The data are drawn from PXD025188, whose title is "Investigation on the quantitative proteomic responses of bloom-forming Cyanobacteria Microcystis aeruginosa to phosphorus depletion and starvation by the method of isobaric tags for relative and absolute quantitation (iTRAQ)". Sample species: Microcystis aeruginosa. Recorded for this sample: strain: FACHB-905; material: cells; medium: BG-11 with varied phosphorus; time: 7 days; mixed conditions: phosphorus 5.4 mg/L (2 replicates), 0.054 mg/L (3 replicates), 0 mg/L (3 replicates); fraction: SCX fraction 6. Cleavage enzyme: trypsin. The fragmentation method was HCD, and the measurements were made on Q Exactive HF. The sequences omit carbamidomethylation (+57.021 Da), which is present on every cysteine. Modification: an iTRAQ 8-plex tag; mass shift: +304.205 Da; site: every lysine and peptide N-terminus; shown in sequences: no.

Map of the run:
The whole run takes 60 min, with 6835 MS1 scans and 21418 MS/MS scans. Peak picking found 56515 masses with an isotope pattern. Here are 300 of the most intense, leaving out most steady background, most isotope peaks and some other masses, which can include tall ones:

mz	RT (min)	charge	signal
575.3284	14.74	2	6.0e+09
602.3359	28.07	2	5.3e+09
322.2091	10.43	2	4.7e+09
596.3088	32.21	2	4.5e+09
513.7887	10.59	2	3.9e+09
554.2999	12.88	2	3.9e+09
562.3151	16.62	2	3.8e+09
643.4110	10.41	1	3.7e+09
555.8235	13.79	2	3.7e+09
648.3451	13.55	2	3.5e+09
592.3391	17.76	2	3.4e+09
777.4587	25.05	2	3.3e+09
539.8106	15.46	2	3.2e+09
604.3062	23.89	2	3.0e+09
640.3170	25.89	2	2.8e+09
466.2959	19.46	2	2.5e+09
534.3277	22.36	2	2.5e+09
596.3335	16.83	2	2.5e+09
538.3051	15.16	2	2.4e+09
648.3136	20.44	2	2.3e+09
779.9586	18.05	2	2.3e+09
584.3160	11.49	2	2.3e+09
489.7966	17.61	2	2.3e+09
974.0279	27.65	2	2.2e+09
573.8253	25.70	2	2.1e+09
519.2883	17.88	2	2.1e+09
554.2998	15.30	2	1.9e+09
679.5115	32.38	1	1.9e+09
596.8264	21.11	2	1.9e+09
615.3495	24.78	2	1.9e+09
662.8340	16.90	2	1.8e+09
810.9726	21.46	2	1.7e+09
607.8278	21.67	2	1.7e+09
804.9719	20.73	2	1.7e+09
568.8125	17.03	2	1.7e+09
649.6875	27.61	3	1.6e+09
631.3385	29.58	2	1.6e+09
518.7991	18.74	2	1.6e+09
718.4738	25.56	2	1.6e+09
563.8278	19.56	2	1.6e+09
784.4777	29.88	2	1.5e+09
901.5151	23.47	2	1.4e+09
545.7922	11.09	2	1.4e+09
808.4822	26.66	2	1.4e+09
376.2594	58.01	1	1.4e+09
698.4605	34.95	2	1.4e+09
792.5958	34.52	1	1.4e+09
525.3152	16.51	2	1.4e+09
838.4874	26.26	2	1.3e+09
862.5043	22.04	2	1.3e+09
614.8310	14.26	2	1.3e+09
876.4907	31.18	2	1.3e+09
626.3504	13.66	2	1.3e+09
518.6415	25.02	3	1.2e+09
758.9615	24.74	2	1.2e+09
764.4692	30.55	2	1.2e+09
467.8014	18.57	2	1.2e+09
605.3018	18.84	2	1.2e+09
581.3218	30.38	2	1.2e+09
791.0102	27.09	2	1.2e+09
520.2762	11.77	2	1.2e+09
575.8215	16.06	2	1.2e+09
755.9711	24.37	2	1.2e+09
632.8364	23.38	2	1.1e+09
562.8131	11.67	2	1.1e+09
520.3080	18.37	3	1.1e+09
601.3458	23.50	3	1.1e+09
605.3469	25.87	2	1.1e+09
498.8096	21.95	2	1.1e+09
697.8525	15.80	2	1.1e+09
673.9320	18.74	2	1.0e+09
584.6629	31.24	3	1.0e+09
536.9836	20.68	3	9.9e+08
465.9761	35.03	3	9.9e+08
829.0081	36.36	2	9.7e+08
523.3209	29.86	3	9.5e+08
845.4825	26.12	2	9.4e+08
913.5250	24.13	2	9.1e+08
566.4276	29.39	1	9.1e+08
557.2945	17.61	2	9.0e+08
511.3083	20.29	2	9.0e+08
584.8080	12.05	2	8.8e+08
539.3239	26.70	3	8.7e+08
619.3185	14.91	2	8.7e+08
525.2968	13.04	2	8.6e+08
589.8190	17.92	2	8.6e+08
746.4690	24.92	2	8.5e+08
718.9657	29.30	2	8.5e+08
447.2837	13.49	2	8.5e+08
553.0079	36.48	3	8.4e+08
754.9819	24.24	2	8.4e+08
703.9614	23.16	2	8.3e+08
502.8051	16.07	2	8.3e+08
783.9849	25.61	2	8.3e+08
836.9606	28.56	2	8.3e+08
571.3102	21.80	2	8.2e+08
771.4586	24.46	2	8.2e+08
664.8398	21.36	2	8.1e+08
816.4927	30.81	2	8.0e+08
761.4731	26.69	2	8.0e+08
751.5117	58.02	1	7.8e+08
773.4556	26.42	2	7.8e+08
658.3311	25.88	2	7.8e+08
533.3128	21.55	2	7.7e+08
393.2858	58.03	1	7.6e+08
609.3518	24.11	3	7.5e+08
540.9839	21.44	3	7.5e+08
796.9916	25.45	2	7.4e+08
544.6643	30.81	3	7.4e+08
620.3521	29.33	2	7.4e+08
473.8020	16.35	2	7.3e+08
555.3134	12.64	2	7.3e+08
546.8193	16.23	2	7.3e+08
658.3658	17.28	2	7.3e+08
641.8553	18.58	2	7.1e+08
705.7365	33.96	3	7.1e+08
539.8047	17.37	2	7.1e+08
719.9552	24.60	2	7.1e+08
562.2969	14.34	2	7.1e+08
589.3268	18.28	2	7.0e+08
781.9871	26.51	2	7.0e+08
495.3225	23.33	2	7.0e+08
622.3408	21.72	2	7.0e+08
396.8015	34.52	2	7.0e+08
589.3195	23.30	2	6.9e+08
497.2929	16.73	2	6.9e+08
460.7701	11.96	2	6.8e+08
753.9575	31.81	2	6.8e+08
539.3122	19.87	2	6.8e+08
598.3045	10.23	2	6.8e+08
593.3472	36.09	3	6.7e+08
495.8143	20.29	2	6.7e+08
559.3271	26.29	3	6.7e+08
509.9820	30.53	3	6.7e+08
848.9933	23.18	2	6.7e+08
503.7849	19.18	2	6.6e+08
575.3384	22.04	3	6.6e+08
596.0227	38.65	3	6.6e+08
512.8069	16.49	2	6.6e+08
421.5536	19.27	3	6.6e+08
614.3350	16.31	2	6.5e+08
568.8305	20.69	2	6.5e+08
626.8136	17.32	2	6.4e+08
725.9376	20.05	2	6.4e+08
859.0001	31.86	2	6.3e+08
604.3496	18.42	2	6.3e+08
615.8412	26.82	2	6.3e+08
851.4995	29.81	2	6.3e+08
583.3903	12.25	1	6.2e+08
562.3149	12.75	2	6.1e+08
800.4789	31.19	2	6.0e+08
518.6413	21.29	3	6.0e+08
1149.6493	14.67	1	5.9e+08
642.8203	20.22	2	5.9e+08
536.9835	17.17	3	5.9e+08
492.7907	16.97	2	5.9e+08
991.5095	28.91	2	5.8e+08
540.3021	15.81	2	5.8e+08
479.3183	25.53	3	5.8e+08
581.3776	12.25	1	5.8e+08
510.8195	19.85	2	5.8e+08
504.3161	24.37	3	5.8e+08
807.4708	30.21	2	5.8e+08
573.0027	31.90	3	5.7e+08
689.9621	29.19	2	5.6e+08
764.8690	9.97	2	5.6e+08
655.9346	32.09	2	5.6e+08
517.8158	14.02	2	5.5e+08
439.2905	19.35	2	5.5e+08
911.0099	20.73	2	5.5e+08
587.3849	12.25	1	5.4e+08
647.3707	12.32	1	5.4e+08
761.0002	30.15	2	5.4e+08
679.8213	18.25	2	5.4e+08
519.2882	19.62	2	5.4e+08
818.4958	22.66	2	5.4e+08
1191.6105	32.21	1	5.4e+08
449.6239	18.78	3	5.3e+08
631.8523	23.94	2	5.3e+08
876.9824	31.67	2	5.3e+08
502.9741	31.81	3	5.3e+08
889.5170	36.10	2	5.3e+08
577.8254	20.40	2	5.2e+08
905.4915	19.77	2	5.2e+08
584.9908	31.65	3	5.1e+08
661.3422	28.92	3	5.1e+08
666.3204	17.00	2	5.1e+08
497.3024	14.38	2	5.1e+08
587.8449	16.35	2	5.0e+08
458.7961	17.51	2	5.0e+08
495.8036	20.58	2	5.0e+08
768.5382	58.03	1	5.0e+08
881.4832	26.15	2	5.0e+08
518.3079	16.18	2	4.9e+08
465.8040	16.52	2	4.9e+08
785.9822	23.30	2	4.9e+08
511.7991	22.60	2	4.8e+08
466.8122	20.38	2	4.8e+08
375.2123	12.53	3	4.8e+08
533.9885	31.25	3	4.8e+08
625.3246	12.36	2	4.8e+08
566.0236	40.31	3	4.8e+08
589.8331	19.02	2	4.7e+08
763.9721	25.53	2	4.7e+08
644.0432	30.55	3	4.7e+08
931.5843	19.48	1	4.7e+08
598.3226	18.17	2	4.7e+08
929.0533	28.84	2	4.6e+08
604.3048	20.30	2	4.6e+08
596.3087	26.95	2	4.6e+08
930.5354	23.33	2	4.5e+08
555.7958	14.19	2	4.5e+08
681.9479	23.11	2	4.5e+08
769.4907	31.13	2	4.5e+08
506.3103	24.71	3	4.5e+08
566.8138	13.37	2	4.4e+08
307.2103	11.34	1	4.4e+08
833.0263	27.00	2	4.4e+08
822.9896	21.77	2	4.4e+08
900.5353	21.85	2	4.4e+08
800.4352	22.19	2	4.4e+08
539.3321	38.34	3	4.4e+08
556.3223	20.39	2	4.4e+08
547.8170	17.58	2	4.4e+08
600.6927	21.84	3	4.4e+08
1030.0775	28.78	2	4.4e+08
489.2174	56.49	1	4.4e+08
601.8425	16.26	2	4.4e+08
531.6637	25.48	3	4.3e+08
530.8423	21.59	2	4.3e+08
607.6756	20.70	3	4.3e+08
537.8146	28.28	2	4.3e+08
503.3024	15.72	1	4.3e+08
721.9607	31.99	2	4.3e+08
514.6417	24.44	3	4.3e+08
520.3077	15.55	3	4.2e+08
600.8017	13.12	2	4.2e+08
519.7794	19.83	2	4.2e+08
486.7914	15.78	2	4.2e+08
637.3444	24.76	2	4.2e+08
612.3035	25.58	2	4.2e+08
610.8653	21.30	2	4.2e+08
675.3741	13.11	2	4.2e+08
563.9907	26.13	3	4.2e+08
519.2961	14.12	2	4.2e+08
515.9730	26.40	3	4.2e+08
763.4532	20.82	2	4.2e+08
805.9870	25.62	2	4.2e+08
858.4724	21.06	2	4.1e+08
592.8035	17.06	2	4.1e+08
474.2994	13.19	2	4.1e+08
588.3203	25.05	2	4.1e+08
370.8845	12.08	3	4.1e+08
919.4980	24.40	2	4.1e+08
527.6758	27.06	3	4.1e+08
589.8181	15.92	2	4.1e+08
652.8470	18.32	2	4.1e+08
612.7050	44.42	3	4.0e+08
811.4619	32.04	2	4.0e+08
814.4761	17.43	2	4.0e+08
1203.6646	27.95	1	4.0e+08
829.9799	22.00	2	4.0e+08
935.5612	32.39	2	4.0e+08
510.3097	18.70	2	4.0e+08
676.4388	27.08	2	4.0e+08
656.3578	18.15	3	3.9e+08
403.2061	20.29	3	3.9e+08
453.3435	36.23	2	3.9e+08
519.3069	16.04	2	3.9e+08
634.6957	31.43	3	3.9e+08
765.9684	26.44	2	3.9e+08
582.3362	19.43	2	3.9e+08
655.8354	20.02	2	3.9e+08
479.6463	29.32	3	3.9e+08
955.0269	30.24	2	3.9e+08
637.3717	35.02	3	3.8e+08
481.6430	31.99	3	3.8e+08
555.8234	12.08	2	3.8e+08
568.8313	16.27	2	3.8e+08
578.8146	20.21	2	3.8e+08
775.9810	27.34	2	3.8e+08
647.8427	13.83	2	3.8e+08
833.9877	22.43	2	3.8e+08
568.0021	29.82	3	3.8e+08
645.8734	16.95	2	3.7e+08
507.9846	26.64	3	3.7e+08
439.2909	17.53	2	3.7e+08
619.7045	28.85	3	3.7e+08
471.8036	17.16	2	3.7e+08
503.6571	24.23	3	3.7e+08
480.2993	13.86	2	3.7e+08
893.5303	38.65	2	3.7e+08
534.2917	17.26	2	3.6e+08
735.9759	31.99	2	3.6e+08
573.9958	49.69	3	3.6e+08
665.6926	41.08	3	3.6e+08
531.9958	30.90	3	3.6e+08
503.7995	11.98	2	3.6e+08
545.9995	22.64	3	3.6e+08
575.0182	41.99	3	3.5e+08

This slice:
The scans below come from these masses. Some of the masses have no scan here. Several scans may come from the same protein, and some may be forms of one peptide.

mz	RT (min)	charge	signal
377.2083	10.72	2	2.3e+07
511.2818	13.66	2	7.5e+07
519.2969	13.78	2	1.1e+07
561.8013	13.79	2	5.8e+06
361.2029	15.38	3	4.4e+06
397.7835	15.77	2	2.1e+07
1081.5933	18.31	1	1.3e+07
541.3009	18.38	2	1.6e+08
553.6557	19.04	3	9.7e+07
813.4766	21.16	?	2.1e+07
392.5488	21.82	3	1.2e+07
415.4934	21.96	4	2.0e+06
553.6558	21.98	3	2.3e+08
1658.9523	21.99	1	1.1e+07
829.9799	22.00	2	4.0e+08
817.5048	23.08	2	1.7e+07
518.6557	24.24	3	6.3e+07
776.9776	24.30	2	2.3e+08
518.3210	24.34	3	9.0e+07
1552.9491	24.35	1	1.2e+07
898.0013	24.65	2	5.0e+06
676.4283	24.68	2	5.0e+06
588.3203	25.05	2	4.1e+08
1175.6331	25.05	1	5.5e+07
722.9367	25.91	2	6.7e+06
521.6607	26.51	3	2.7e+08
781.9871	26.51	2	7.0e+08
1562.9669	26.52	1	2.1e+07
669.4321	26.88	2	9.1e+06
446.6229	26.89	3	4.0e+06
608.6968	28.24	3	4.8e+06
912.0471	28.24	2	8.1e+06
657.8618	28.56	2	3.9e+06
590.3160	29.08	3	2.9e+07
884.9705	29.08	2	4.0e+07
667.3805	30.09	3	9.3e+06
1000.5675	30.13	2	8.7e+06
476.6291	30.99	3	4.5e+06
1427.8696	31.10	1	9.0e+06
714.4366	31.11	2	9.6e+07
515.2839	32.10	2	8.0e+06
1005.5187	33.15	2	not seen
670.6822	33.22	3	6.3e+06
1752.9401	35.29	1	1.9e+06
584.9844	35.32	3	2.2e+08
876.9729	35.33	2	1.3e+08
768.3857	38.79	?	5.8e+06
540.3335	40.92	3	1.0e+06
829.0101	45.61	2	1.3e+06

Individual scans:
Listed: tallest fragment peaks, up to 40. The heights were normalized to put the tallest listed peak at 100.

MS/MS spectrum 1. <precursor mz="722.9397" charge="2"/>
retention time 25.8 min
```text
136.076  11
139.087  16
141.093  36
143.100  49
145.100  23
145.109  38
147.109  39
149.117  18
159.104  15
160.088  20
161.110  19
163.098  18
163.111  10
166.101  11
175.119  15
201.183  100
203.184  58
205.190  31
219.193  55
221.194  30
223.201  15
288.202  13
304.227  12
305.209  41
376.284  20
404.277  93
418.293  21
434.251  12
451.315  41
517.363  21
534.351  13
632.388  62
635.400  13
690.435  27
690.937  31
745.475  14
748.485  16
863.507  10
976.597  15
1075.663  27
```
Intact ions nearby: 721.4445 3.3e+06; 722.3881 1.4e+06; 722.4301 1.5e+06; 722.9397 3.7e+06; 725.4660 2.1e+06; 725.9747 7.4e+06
Proposed peptide: VLDITM(ox)K picked at isotope +1
Confidence: 0.99
Source protein: Putative bidirectional hydrogenase diaphorase subunit (hoxE, B0JFG8)
Explained peaks:
  451.315 y1+
  404.277 b1+
  517.363 b2+
  632.388 b3+
  745.475 b4+
  534.351 y2-CH4SO+
  635.400 y3-CH4SO+
  748.485 y4-CH4SO+
  863.507 y5-CH4SO+
  976.597 y6-CH4SO+
  376.284 a1+
  690.435 precursor-CH4SO++
  305.209 whole tag
  690.937 precursor-CH4SO++ isotope

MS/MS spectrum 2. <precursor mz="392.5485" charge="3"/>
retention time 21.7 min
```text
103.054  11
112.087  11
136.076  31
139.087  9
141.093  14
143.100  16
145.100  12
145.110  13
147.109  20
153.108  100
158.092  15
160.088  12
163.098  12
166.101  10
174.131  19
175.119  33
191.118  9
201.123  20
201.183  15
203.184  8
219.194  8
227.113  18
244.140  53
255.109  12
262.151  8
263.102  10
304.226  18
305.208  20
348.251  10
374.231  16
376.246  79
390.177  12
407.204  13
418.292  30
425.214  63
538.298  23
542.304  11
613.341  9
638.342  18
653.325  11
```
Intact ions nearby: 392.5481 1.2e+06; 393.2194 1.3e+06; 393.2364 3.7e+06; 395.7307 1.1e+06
Proposed peptide: AFDIYSR
Confidence: 0.99
Source protein: ATP-dependent Clp protease proteolytic subunit (clpP, B0JL95)
Explained peaks:
  175.119 y1+
  262.151 y2+
  425.214 y3+
  538.298 y4+
  653.325 y5+
  376.246 b1+
  638.342 b3+
  158.092 y1-NH3+
  244.140 y2-H2O+
  407.204 y3-H2O+
  348.251 a1+
  263.102 int FD
  112.087 immonium R-NH3
  136.076 immonium Y

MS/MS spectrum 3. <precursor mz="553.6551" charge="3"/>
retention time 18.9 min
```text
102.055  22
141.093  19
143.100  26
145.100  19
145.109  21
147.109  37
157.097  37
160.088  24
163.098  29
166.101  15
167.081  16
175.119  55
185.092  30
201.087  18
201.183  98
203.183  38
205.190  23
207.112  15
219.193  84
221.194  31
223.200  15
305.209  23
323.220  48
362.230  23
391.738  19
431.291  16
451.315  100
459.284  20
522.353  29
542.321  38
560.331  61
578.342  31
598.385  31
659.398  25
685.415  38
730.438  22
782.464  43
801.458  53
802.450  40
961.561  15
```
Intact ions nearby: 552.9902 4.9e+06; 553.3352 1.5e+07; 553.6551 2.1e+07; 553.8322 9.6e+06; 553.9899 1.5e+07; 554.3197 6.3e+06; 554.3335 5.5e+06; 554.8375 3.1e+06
Proposed peptide: TATVAEPSFK
Confidence: 0.99
Source protein: Carboxysome assembly protein CcmM (ccmM, B0JVM0)
Explained peaks:
  451.315 y1+
  598.385 y2+
  685.415 y3+
  782.464 y4+
  391.738 y4++
  578.342 b3+
  459.284 b2-H2O+
  560.331 b3-H2O+
  659.398 b4-H2O+
  730.438 b5-H2O+
  102.055 immonium E
  305.209 whole tag

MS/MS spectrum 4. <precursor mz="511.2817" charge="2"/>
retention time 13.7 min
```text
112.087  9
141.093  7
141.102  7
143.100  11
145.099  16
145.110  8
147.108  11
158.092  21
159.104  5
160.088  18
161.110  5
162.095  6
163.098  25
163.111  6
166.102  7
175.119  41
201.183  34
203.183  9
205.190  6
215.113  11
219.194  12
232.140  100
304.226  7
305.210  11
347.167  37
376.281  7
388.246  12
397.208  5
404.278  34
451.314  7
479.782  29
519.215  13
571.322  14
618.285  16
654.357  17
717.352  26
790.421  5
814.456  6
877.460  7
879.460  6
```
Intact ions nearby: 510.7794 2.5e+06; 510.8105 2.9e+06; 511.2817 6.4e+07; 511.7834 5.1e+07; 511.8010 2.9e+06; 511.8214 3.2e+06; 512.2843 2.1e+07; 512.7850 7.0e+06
Proposed peptide: VVGDDGR
Confidence: 0.80
Also possible: another sequence or form - 0.20
Source protein: Carboxysome assembly protein CcmM (ccmM, B0JVM0), if the peptide is right
Explained peaks:
  175.119 y1+
  232.140 y2+
  347.167 y3+
  519.215 y5+
  618.285 y6+
  404.278 b1+
  790.421 b5+
  158.092 y1-NH3+
  215.113 y2-NH3+
  112.087 immonium R-NH3
  305.210 whole tag

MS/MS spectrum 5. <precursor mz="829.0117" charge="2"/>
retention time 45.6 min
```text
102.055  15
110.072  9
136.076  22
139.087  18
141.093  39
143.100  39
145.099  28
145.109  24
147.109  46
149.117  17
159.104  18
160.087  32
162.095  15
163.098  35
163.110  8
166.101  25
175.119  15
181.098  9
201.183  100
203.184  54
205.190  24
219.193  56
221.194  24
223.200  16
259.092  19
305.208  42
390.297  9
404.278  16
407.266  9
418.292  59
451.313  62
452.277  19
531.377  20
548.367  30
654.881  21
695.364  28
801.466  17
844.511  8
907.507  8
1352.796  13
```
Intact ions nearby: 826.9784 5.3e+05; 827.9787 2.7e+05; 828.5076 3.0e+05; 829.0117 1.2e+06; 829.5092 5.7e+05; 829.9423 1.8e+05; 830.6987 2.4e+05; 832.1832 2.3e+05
Proposed peptide: none found

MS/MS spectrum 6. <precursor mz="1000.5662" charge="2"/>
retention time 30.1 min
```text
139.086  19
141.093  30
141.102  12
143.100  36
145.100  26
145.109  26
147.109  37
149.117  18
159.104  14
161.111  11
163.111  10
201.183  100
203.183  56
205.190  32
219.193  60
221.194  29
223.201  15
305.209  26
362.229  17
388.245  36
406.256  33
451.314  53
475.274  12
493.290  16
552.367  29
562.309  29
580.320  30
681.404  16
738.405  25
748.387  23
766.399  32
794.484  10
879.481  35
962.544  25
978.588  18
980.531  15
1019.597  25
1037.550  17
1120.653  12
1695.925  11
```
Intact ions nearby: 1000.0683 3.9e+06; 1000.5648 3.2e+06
Proposed peptide: TSSWLTGPAIETK picked at isotope +1
Confidence: 0.99
Source protein: Carboxysome assembly protein CcmM (ccmM, B0JVM0)
Explained peaks:
  451.314 y1+
  552.367 y2+
  681.404 y3+
  794.484 y4+
  1019.597 y7+
  1120.653 y8+
  406.256 b1+
  493.290 b2+
  580.320 b3+
  766.399 b4+
  879.481 b5+
  980.531 b6+
  1037.550 b7+
  475.274 b2-H2O+
  562.309 b3-H2O+
  748.387 b4-H2O+
  738.405 a4+
  305.209 whole tag

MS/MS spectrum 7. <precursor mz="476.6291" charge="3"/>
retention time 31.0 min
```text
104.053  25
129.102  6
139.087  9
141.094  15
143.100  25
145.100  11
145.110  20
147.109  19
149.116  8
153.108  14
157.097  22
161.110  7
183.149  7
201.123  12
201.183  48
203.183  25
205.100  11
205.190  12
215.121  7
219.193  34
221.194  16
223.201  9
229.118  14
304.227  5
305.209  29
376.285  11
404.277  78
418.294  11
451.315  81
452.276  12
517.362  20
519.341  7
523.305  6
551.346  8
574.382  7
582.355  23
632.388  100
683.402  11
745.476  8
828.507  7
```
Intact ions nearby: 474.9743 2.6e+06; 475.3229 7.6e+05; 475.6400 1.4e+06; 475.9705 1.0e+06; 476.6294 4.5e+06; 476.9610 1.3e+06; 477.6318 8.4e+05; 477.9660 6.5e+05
Proposed peptide: VLDITMK
Confidence: 0.99
Source protein: Putative bidirectional hydrogenase diaphorase subunit (hoxE, B0JFG8)
Explained peaks:
  451.315 y1+
  582.355 y2+
  683.402 y3+
  404.277 b1+
  517.362 b2+
  632.388 b3+
  745.476 b4+
  828.507 b5-H2O+
  376.285 a1+
  201.123 int LD-CO
  229.118 int LD
  104.053 immonium M
  305.209 whole tag

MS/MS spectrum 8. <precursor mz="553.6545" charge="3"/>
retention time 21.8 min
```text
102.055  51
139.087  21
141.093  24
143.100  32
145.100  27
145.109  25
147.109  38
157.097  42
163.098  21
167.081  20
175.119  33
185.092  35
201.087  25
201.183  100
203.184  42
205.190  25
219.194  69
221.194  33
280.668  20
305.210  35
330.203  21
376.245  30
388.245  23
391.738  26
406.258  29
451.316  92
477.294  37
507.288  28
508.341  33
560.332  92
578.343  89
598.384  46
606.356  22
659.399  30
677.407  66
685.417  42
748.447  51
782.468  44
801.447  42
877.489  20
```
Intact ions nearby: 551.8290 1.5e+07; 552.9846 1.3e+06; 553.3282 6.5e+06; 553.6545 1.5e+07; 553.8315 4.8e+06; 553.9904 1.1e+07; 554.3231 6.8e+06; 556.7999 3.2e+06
The same precursor as scan 3, but 3 min later. Recurring here: that scan's b3+, y1+, y2+, y3+, y4+ and y4++.
Proposed peptide: TATVAEPSFK
Confidence: 0.99
Source protein: Carboxysome assembly protein CcmM (ccmM, B0JVM0)
Explained peaks:
  451.316 y1+
  598.384 y2+
  685.417 y3+
  782.468 y4+
  391.738 y4++
  406.258 b1+
  477.294 b2+
  578.343 b3+
  677.407 b4+
  748.447 b5+
  877.489 b6+
  560.332 b3-H2O+
  659.399 b4-H2O+
  157.097 int PS-CO
  167.081 int PS-H2O
  185.092 int PS
  201.087 int AE
  102.055 immonium E
  305.210 whole tag

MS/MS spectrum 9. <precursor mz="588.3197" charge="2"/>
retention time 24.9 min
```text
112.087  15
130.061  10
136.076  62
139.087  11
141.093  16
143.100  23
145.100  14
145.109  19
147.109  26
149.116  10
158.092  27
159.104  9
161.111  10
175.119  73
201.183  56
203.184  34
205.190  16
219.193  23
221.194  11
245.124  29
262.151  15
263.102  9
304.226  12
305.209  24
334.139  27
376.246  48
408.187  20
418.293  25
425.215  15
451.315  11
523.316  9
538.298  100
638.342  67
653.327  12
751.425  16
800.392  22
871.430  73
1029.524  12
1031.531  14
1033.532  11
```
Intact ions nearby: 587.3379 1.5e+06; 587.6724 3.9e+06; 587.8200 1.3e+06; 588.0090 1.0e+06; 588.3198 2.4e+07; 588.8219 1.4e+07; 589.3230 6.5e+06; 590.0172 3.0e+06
The same neutral mass as scan 2, in a different charge state, but 3 min later. Recurring here: that scan's b1+, b3+, y1+, y2+, y3+, y4+ and y5+.
Proposed peptide: AFDIYSR
Confidence: 0.99
Source protein: ATP-dependent Clp protease proteolytic subunit (clpP, B0JL95)
Explained peaks:
  175.119 y1+
  262.151 y2+
  425.215 y3+
  538.298 y4+
  653.327 y5+
  800.392 y6+
  376.246 b1+
  523.316 b2+
  638.342 b3+
  751.425 b4+
  158.092 y1-NH3+
  245.124 y2-NH3+
  408.187 y3-NH3+
  263.102 int FD
  112.087 immonium R-NH3
  136.076 immonium Y

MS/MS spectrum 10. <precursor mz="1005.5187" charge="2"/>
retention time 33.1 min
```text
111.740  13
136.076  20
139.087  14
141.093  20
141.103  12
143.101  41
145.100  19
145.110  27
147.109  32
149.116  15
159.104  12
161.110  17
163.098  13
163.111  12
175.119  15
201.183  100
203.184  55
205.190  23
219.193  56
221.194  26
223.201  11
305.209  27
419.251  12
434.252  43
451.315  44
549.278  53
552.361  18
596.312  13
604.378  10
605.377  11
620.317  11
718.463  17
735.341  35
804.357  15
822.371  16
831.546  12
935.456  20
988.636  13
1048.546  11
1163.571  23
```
Proposed peptide: EDADSLIDMYTK picked at isotope +1
Confidence: 0.99
Source protein: Glutamyl-tRNA(Gln) amidotransferase subunit A (gatA, B0JSX3)
Explained peaks:
  451.315 y1+
  552.361 y2+
  434.252 b1+
  549.278 b2+
  620.317 b3+
  735.341 b4+
  822.371 b5+
  935.456 b6+
  1048.546 b7+
  1163.571 b8+
  804.357 b5-H2O+
  136.076 immonium Y
  305.209 whole tag

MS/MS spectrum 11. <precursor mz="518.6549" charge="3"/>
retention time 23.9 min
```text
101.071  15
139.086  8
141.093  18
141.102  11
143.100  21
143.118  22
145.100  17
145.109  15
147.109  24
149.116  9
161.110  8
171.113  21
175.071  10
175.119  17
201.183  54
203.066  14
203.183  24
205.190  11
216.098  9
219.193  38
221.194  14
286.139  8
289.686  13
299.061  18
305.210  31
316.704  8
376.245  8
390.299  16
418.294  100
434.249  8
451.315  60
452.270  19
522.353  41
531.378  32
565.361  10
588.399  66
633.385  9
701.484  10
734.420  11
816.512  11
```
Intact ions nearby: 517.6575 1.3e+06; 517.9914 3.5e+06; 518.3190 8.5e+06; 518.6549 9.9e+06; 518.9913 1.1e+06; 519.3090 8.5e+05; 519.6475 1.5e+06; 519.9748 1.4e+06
Proposed peptide: LIGIDSQAK picked at isotope +1
Confidence: 0.99
Source protein: Carboxysome assembly protein CcmM (ccmM, B0JVM0)
Explained peaks:
  451.315 y1+
  522.353 y2+
  418.294 b1+
  531.378 b2+
  588.399 b3+
  701.484 b4+
  816.512 b5+
  633.385 y3-NH3+
  390.299 a1+
  143.118 int IG-CO
  171.113 int IG
  175.071 int DS-CO
  203.066 int DS
  216.098 int SQ
  286.139 int GID
  101.071 immonium Q
  305.210 whole tag

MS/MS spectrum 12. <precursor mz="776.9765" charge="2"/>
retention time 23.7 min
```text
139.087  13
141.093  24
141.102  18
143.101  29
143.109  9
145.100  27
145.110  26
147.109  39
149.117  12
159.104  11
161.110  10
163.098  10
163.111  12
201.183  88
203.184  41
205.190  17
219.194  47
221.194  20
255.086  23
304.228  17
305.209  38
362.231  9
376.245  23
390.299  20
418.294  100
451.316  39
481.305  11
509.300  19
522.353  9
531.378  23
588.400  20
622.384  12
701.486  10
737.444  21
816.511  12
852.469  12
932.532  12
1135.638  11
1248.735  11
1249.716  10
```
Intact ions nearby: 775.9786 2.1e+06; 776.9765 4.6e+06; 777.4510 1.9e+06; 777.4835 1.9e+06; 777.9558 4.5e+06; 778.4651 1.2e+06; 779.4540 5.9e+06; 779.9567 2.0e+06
Proposed peptide: LIGIDSQAK
Confidence: 0.99
Source protein: Carboxysome assembly protein CcmM (ccmM, B0JVM0)
Explained peaks:
  451.316 y1+
  522.353 y2+
  737.444 y4+
  852.469 y5+
  418.294 b1+
  531.378 b2+
  588.400 b3+
  701.486 b4+
  816.511 b5+
  390.299 a1+
  305.209 whole tag

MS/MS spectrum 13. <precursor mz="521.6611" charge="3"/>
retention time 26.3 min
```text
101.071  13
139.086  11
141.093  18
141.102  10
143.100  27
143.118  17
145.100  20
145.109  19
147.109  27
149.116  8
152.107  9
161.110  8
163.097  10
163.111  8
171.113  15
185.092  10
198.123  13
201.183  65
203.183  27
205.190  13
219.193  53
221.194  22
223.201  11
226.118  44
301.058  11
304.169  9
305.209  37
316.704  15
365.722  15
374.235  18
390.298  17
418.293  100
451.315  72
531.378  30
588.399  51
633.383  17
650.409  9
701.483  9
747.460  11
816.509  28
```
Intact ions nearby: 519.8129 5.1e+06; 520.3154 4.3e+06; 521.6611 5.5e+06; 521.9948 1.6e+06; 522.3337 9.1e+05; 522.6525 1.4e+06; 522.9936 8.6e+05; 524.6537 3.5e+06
Proposed peptide: LIGIDPQAK
Confidence: 0.99
Source protein: Carboxysome assembly protein CcmM (ccmM, B0JVM0)
Explained peaks:
  451.315 y1+
  650.409 y3+
  747.460 y4+
  374.235 y4++
  418.293 b1+
  531.378 b2+
  588.399 b3+
  701.483 b4+
  816.509 b5+
  633.383 y3-NH3+
  365.722 y4-NH3++
  390.298 a1+
  143.118 int IG-CO
  171.113 int IG
  198.123 int PQ-CO
  226.118 int PQ
  101.071 immonium Q
  305.209 whole tag

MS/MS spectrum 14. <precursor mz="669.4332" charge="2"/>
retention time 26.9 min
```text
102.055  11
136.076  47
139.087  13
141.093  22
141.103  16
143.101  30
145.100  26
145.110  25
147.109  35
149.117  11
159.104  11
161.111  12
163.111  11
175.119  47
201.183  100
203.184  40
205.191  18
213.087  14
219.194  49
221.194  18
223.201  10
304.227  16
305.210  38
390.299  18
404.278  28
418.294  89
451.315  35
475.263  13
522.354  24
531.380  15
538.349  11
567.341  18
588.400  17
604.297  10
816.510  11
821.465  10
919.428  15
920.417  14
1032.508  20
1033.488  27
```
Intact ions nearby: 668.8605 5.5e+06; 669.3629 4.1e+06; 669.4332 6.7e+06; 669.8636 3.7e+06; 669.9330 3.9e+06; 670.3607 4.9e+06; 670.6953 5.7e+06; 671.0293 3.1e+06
Proposed peptide: LLGIDAK
Confidence: 0.95
Source protein: Carboxysome assembly protein CcmM (ccmM, B0JVM0)
Explained peaks:
  451.315 y1+
  522.354 y2+
  418.294 b1+
  531.380 b2+
  588.400 b3+
  816.510 b5+
  390.299 a1+
  305.210 whole tag

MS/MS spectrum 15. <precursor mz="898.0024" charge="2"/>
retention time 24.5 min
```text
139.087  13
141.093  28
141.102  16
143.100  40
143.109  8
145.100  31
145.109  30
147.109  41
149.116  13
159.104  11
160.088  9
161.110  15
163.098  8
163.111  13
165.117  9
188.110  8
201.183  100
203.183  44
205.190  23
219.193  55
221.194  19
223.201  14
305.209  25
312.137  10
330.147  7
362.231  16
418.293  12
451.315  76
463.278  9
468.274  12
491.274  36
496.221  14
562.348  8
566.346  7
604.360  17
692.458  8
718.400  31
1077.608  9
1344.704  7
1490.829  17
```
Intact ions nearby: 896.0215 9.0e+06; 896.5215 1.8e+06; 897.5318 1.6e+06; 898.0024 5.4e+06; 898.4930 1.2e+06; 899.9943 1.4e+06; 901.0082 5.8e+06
Proposed peptide: GEINPETALDK
Confidence: 0.85
Also possible: another sequence or form - 0.15
Source protein: Putative phosphoribosylaminoimidazole carboxylase catalytic subunit (MAE_62660, B0JL89)
Explained peaks:
  451.315 y1+
  566.346 y2+
  1077.608 y7+
  362.231 b1+
  491.274 b2+
  604.360 b3+
  718.400 b4+
  1344.704 b10+
  463.278 a2+
  305.209 whole tag

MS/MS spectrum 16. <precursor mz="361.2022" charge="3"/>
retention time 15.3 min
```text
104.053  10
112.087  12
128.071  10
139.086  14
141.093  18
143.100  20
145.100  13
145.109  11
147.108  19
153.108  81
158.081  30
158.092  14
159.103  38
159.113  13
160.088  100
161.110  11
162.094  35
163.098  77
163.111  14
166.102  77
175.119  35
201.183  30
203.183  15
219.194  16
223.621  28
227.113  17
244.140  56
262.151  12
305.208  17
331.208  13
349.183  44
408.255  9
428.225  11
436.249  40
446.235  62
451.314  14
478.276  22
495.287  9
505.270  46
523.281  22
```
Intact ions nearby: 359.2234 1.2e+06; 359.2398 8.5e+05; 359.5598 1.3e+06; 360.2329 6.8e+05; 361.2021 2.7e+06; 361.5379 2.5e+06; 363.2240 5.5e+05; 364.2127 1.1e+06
Proposed peptide: MSLPSSR
Confidence: 0.99
Source protein: ATP-dependent Clp protease proteolytic subunit (clpP, B0JL95)
Explained peaks:
  175.119 y1+
  262.151 y2+
  349.183 y3+
  446.235 y4+
  223.621 y4++
  436.249 b1+
  523.281 b2+
  158.092 y1-NH3+
  244.140 y2-H2O+
  428.225 y4-H2O+
  505.270 b2-H2O+
  408.255 a1+
  495.287 a2+
  104.053 immonium M
  112.087 immonium R-NH3

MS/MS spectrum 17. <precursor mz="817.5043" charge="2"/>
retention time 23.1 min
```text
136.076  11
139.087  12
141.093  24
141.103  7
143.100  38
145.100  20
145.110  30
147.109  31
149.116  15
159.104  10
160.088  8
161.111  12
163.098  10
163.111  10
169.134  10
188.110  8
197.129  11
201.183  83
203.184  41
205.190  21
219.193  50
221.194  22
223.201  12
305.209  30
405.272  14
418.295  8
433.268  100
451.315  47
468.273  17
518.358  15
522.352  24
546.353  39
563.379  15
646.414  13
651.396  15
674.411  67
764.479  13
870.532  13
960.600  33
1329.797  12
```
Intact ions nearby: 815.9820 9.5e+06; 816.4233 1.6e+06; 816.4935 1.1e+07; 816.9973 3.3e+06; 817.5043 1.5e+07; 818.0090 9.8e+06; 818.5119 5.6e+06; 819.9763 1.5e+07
Proposed peptide: QLQPVIEAK
Confidence: 0.99
Source protein: DUF3352 domain-containing protein (MAE_56290, B0JHN9)
Explained peaks:
  451.315 y1+
  522.352 y2+
  651.396 y3+
  764.479 y4+
  960.600 y6+
  433.268 b1+
  546.353 b2+
  674.411 b3+
  870.532 b5+
  405.272 a1+
  518.358 a2+
  646.414 a3+
  169.134 int PV-CO
  197.129 int PV
  305.209 whole tag

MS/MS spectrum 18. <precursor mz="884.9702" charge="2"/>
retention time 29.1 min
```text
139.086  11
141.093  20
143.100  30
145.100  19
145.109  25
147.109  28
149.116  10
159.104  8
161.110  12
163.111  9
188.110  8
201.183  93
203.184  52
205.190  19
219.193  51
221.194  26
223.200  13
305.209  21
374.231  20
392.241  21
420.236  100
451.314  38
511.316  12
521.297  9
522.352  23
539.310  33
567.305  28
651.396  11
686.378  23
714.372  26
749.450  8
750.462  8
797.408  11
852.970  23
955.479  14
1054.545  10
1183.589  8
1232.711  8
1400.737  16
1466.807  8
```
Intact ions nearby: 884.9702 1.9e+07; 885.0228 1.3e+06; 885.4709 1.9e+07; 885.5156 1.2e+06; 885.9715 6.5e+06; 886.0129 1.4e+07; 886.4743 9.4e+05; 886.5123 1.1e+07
Proposed peptide: DFFM(ox)SAVEAK
Confidence: 0.99
Source protein: ATP-dependent Clp protease proteolytic subunit (clpP, B0JL95)
Explained peaks:
  451.314 y1+
  522.352 y2+
  651.396 y3+
  750.462 y4+
  420.236 b1+
  567.305 b2+
  714.372 b3+
  797.408 b4-CH4SO+
  955.479 b6-CH4SO+
  1054.545 b7-CH4SO+
  1183.589 b8-CH4SO+
  392.241 a1+
  539.310 a2+
  686.378 a3+
  852.970 precursor-CH4SO++
  305.209 whole tag

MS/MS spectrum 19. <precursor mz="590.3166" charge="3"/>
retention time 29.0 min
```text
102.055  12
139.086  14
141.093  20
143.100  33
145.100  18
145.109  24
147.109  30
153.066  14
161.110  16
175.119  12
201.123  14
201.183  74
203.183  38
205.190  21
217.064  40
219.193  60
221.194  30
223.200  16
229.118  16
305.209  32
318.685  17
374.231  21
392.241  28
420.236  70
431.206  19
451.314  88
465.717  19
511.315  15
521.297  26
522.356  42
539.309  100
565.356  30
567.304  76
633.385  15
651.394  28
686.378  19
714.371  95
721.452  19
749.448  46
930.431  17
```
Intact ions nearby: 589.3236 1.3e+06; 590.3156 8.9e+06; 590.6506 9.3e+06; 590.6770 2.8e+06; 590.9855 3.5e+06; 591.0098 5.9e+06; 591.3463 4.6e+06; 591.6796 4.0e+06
The same neutral mass as scan 18, in a different charge state and at about the same time. Shared peaks include scan 18's b1+, b2+, b3+, y1+, y2+ and y3+.
Proposed peptide: DFFM(ox)SAVEAK
Confidence: 0.99
Source protein: ATP-dependent Clp protease proteolytic subunit (clpP, B0JL95)
Explained peaks:
  451.314 y1+
  522.356 y2+
  651.394 y3+
  420.236 b1+
  567.304 b2+
  714.371 b3+
  633.385 y3-H2O+
  930.431 b5-H2O+
  392.241 a1+
  539.309 a2+
  686.378 a3+
  201.123 int VE-CO
  229.118 int VE
  102.055 immonium E
  305.209 whole tag

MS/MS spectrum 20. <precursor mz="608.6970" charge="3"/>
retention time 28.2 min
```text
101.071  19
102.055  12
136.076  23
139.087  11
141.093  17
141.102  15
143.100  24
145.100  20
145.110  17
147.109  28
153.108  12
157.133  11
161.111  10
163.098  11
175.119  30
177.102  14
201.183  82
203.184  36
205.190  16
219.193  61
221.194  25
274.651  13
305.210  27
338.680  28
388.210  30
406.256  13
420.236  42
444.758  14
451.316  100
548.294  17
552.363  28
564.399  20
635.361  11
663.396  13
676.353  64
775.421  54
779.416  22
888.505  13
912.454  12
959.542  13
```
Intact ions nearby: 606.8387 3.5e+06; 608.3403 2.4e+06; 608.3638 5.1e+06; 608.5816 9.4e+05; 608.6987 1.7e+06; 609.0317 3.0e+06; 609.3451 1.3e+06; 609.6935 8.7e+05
Proposed peptide: DQQVIAALQTK picked at isotope +1
Confidence: 0.98
Source protein: Deoxyribodipyrimidine photo-lyase (phrA, B0JQ77)
Explained peaks:
  451.316 y1+
  552.363 y2+
  420.236 b1+
  548.294 b2+
  676.353 b3+
  775.421 b4+
  888.505 b5+
  959.542 b6+
  663.396 y3-NH3+
  101.071 immonium Q
  305.210 whole tag

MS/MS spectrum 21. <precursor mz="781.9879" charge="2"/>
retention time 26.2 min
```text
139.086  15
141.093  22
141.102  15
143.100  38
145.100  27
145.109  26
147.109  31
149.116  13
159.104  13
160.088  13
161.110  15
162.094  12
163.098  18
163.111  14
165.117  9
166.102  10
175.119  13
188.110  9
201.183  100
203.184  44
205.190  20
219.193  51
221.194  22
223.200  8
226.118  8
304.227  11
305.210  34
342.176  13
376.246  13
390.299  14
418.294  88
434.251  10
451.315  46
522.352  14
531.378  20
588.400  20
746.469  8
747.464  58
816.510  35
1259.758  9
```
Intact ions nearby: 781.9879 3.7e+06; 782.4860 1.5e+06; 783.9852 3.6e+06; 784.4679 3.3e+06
Same neutral mass as scan 13, at another charge and at about the same time. Shared peaks include that scan's b1+, b2+, b3+, b5+, y1+ and y4+.
Proposed peptide: LIGIDPQAK
Confidence: 0.99
Source protein: Carboxysome assembly protein CcmM (ccmM, B0JVM0)
Explained peaks:
  451.315 y1+
  522.352 y2+
  747.464 y4+
  418.294 b1+
  531.378 b2+
  588.400 b3+
  816.510 b5+
  390.299 a1+
  305.210 whole tag

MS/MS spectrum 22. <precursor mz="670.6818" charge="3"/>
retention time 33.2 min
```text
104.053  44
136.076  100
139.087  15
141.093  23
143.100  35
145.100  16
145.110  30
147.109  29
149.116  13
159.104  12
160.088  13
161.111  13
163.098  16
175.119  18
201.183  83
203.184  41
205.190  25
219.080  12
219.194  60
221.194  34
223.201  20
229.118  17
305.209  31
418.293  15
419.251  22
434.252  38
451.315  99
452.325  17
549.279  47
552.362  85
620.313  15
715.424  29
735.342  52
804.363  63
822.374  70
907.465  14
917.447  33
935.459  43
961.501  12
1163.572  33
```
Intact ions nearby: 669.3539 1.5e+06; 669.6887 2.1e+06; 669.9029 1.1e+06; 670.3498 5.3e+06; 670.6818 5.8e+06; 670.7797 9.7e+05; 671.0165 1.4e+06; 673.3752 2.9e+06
Proposed peptide: EDADSLIDMYTK picked at isotope +1
Confidence: 0.99
Source protein: Glutamyl-tRNA(Gln) amidotransferase subunit A (gatA, B0JSX3)
Explained peaks:
  451.315 y1+
  552.362 y2+
  715.424 y3+
  434.252 b1+
  549.279 b2+
  620.313 b3+
  735.342 b4+
  822.374 b5+
  935.459 b6+
  1163.572 b8+
  804.363 b5-H2O+
  917.447 b6-H2O+
  907.465 a6+
  229.118 int ID
  104.053 immonium M
  136.076 immonium Y
  305.209 whole tag

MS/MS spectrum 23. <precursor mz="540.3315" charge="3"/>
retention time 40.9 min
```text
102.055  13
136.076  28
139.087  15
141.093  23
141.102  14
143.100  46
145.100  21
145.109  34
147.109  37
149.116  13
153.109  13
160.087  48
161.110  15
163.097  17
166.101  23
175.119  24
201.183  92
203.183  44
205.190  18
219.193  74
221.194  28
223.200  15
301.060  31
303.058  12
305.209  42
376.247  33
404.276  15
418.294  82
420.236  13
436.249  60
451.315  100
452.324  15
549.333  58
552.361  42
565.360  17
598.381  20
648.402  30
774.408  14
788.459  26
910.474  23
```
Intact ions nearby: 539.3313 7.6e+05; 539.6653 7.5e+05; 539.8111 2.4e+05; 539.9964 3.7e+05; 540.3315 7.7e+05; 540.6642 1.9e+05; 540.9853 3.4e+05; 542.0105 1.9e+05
Proposed peptide: MIVASFLTK picked at isotope +1
Confidence: 0.99
Source protein: Deoxyribodipyrimidine photo-lyase (phrA, B0JQ77)
Explained peaks:
  451.315 y1+
  552.361 y2+
  436.249 b1+
  549.333 b2+
  648.402 b3+
  788.459 b5-H2O+
  305.209 whole tag

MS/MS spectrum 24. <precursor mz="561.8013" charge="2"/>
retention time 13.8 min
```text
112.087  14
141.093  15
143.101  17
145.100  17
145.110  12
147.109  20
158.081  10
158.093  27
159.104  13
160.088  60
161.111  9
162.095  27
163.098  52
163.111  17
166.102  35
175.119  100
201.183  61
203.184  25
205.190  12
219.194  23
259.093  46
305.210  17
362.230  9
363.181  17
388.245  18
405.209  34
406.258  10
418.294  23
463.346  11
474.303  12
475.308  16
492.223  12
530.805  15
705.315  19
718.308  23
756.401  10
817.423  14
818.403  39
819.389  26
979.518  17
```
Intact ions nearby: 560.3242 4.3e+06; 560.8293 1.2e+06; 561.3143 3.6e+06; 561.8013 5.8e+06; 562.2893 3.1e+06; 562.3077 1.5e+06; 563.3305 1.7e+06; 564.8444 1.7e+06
Proposed peptide: IANDTER
Confidence: 0.30
Also possible: another sequence or form - 0.70
Source protein: ATP-dependent Clp protease proteolytic subunit (clpP, B0JL95), if the peptide is right
Explained peaks:
  175.119 y1+
  405.209 y3+
  705.315 y6+
  418.294 b1+
  158.093 y1-NH3+
  112.087 immonium R-NH3

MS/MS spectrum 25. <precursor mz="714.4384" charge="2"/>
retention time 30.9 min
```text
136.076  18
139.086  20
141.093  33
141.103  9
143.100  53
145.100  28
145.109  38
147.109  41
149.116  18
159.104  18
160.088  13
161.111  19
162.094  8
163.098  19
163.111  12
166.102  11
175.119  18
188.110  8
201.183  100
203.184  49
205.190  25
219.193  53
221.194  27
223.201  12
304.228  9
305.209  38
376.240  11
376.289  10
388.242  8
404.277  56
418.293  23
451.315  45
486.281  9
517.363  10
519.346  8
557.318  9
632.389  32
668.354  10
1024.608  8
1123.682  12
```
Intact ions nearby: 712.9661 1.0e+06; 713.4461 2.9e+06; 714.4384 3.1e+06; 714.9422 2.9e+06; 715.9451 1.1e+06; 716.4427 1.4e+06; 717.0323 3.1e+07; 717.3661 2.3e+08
The same neutral mass as scan 7, in a different charge state and at about the same time. The peaks in common include that scan's b1+, b2+, b3+ and y1+.
Proposed peptide: VLDITMK
Confidence: 0.90
Source protein: Putative bidirectional hydrogenase diaphorase subunit (hoxE, B0JFG8)
Explained peaks:
  451.315 y1+
  404.277 b1+
  517.363 b2+
  632.389 b3+
  305.209 whole tag

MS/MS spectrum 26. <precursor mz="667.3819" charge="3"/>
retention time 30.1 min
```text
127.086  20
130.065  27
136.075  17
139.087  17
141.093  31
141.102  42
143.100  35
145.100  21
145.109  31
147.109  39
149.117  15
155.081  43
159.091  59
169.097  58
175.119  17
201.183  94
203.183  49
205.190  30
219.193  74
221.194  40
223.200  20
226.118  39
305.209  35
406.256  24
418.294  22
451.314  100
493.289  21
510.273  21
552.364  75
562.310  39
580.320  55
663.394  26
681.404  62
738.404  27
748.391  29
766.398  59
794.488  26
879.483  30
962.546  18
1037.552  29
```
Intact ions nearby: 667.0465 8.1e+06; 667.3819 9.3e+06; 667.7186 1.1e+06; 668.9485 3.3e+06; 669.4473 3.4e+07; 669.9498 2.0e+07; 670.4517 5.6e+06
Proposed peptide: TSSWLTGPAIETK picked at isotope +1
Confidence: 0.99
Source protein: Carboxysome assembly protein CcmM (ccmM, B0JVM0)
Explained peaks:
  451.314 y1+
  552.364 y2+
  681.404 y3+
  794.488 y4+
  406.256 b1+
  493.289 b2+
  580.320 b3+
  766.398 b4+
  879.483 b5+
  1037.552 b7+
  663.394 y3-H2O+
  562.310 b3-H2O+
  748.391 b4-H2O+
  738.404 a4+
  127.086 int GP-CO
  141.102 int PA-CO
  155.081 int GP
  169.097 int PA
  226.118 int GPA
  159.091 immonium W
  305.209 whole tag

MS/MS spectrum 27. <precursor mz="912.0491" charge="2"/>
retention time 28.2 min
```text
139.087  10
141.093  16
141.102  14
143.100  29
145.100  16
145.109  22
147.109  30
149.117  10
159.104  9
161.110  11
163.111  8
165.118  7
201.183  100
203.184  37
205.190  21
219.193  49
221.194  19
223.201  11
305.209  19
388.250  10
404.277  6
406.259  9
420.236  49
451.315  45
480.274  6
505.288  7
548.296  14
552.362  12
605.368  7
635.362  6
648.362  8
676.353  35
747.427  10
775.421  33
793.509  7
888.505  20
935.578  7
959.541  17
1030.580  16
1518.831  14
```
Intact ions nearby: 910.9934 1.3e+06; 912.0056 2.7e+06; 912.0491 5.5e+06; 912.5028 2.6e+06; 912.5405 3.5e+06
Proposed peptide: DQQVIAALQTK
Confidence: 0.90
Source protein: Deoxyribodipyrimidine photo-lyase (phrA, B0JQ77)
Explained peaks:
  451.315 y1+
  552.362 y2+
  793.509 y4+
  935.578 y6+
  420.236 b1+
  548.296 b2+
  676.353 b3+
  775.421 b4+
  888.505 b5+
  959.541 b6+
  1030.580 b7+
  648.362 a3+
  747.427 a4+
  305.209 whole tag

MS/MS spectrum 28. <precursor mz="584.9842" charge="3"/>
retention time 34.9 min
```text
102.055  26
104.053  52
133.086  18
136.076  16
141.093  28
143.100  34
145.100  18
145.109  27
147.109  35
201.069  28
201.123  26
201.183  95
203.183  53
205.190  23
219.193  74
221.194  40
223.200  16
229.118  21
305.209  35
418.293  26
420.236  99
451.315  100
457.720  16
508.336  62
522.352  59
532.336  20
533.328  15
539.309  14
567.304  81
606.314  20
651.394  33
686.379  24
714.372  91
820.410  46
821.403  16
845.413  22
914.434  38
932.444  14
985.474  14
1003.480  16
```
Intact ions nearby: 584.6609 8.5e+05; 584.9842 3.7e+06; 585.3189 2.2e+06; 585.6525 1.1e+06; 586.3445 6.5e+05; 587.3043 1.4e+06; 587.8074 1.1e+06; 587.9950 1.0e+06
Against scan 18, the neutral mass is about 16.00 Da lighter. Recurring here: scan 18's b1+, b2+, b3+, y1+, y2+ and y3+.
Proposed peptide: DFFMSAVEAK
Confidence: 0.99
Source protein: ATP-dependent Clp protease proteolytic subunit (clpP, B0JL95)
Explained peaks:
  451.315 y1+
  522.352 y2+
  651.394 y3+
  420.236 b1+
  567.304 b2+
  714.372 b3+
  845.413 b4+
  932.444 b5+
  1003.480 b6+
  914.434 b5-H2O+
  985.474 b6-H2O+
  539.309 a2+
  686.379 a3+
  201.123 int VE-CO
  229.118 int VE
  102.055 immonium E
  104.053 immonium M
  305.209 whole tag

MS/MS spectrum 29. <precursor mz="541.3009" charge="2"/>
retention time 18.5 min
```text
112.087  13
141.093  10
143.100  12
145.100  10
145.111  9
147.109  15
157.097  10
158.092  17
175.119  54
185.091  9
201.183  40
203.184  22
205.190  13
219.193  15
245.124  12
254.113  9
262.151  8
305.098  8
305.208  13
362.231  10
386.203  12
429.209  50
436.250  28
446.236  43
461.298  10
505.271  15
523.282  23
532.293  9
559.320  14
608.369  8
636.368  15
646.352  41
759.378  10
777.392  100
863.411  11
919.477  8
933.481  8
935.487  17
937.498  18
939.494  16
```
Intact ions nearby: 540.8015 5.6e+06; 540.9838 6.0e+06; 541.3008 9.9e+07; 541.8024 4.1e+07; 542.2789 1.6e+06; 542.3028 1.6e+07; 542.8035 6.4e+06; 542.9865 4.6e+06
The same neutral mass as scan 16, in a different charge state, but 3 min later. The peaks in common include scan 16's b1+, b2+, y1+, y2+ and y4+.
Proposed peptide: MSLPSSR
Confidence: 0.95
Source protein: ATP-dependent Clp protease proteolytic subunit (clpP, B0JL95)
Explained peaks:
  175.119 y1+
  262.151 y2+
  446.236 y4+
  559.320 y5+
  646.352 y6+
  436.250 b1+
  523.282 b2+
  636.368 b3+
  158.092 y1-NH3+
  245.124 y2-NH3+
  429.209 y4-NH3+
  505.271 b2-H2O+
  608.369 a3+
  532.293 precursor-H2O++
  157.097 int PS-CO
  185.091 int PS
  112.087 immonium R-NH3

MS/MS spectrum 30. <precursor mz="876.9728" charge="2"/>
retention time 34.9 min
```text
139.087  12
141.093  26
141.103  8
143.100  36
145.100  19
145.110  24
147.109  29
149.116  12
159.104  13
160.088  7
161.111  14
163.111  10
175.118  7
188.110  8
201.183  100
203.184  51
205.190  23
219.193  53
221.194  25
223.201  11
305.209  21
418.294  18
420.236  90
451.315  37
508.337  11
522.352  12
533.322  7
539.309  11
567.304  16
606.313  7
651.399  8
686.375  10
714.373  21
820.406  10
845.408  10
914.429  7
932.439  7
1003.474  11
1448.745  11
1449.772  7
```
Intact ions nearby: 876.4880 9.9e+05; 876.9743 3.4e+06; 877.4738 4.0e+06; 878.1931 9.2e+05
Same neutral mass as scan 28, in a different charge state and at about the same time. Recurring here: scan 28's b2+, b3+, b4+, b5+, b6+, y1+, y2+ and y3+.
Proposed peptide: DFFMSAVEAK
Confidence: 0.99
Source protein: ATP-dependent Clp protease proteolytic subunit (clpP, B0JL95)
Explained peaks:
  451.315 y1+
  522.352 y2+
  651.399 y3+
  420.236 b1+
  567.304 b2+
  714.373 b3+
  845.408 b4+
  932.439 b5+
  1003.474 b6+
  914.429 b5-H2O+
  539.309 a2+
  686.375 a3+
  305.209 whole tag

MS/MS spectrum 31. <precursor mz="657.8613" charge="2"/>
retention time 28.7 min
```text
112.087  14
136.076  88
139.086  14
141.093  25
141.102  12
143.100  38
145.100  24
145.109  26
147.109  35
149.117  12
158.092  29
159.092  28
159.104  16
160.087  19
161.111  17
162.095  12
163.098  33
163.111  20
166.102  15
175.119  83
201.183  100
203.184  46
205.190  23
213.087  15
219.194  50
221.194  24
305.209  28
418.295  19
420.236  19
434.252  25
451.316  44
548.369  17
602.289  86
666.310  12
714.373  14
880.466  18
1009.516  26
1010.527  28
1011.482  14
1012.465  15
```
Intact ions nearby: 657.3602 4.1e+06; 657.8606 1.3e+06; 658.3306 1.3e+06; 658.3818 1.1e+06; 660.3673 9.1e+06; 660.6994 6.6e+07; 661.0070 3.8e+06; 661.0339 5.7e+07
Proposed peptide: no reliable match

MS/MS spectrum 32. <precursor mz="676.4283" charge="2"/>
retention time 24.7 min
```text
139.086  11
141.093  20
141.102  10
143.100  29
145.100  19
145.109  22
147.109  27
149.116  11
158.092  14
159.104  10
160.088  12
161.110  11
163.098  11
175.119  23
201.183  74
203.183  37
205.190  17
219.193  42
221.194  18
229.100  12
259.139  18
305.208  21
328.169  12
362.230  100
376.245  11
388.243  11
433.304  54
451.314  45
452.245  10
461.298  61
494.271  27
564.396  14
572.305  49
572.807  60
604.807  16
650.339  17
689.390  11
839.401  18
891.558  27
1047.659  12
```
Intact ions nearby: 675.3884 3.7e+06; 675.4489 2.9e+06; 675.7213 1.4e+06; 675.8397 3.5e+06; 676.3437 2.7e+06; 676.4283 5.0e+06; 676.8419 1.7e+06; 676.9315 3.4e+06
Proposed peptide: GVPMVLK
Confidence: 0.80
Also possible: another sequence or form - 0.20
Source protein: Cytochrome P450 (MAE_22570, B0JG74), if the peptide is right
Explained peaks:
  451.314 y1+
  564.396 y2+
  891.558 y5+
  362.230 b1+
  461.298 b2+
  689.390 b4+
  433.304 a2+
  328.169 int VPM
  305.208 whole tag

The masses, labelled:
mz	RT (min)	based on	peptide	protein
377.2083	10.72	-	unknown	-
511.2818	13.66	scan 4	VVGDDGR (uncertain)	ccmM, if the peptide is right
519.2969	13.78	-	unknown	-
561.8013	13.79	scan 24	IANDTER (only a guess)	clpP, if the peptide is right
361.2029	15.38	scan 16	MSLPSSR	clpP
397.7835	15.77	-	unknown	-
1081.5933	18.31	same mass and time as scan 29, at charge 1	MSLPSSR	clpP
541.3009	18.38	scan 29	MSLPSSR	clpP
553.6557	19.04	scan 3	TATVAEPSFK	ccmM
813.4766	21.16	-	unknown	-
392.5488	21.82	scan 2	AFDIYSR	clpP
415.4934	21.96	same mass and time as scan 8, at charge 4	TATVAEPSFK	ccmM
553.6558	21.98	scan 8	TATVAEPSFK	ccmM
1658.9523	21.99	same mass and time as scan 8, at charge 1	TATVAEPSFK	ccmM
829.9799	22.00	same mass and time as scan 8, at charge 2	TATVAEPSFK	ccmM
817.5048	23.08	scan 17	QLQPVIEAK	DUF3352 domain-containing protein (B0JHN9)
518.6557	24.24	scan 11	LIGIDSQAK picked at isotope +1	ccmM
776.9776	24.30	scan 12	LIGIDSQAK	ccmM
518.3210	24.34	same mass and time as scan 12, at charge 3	LIGIDSQAK	ccmM
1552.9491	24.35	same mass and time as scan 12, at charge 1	LIGIDSQAK	ccmM
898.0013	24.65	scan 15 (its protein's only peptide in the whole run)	GEINPETALDK	Putative phosphoribosylaminoimidazole carboxylase catalytic subunit (B0JL89) (rests on one peptide)
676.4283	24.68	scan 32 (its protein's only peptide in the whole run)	GVPMVLK (uncertain)	Cytochrome P450 (B0JG74), if the peptide is right (rests on one peptide)
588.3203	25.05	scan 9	AFDIYSR	clpP
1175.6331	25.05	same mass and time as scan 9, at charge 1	AFDIYSR	clpP
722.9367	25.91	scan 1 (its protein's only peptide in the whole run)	VLDITM(ox)K picked at isotope +1	hoxE (rests on one peptide)
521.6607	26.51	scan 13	LIGIDPQAK	ccmM
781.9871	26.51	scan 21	LIGIDPQAK	ccmM
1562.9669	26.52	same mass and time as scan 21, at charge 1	LIGIDPQAK	ccmM
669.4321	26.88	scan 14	LLGIDAK	ccmM
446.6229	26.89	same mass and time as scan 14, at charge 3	LLGIDAK	ccmM
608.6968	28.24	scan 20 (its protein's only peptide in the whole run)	DQQVIAALQTK picked at isotope +1	phrA (rests on one peptide)
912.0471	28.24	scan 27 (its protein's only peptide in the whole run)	DQQVIAALQTK	phrA (rests on one peptide)
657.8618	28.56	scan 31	unknown	-
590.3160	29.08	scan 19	DFFM(ox)SAVEAK	clpP
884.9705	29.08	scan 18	DFFM(ox)SAVEAK	clpP
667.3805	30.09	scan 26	TSSWLTGPAIETK picked at isotope +1	ccmM
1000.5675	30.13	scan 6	TSSWLTGPAIETK picked at isotope +1	ccmM
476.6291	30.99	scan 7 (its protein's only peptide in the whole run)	VLDITMK	hoxE (rests on one peptide)
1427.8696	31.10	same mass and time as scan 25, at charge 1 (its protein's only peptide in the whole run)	VLDITMK	hoxE (rests on one peptide)
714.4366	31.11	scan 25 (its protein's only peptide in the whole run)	VLDITMK	hoxE (rests on one peptide)
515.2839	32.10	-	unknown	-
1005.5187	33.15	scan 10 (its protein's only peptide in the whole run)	EDADSLIDMYTK picked at isotope +1	gatA (rests on one peptide)
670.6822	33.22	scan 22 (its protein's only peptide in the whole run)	EDADSLIDMYTK picked at isotope +1	gatA (rests on one peptide)
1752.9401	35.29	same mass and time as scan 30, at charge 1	DFFMSAVEAK	clpP
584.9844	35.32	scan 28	DFFMSAVEAK	clpP
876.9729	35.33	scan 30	DFFMSAVEAK	clpP
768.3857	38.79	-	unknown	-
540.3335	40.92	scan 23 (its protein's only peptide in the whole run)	MIVASFLTK picked at isotope +1	phrA (rests on one peptide)
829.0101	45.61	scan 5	unknown	-

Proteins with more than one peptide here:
- Scans 2, 9, 16, 18, 19, 28, 29 and 30: 3 peptides of ATP-dependent Clp protease proteolytic subunit (clpP, B0JL95). These scans cover residues 45-51, 141-147 and 200-209 of its 233 residues. Scan 24 may belong here too.
- Scans 3, 6, 8, 11, 12, 13, 14, 21 and 26: 5 peptides of Carboxysome assembly protein CcmM (ccmM, B0JVM0). These scans cover residues 360-372, 395-403, 510-516, 541-550 and 633-641 of its 652 residues. Scan 4 may belong here too.
- Scans 20, 23 and 27: 2 peptides of Deoxyribodipyrimidine photo-lyase (phrA, B0JQ77). These scans cover residues 110-120 and 350-358 of its 474 residues.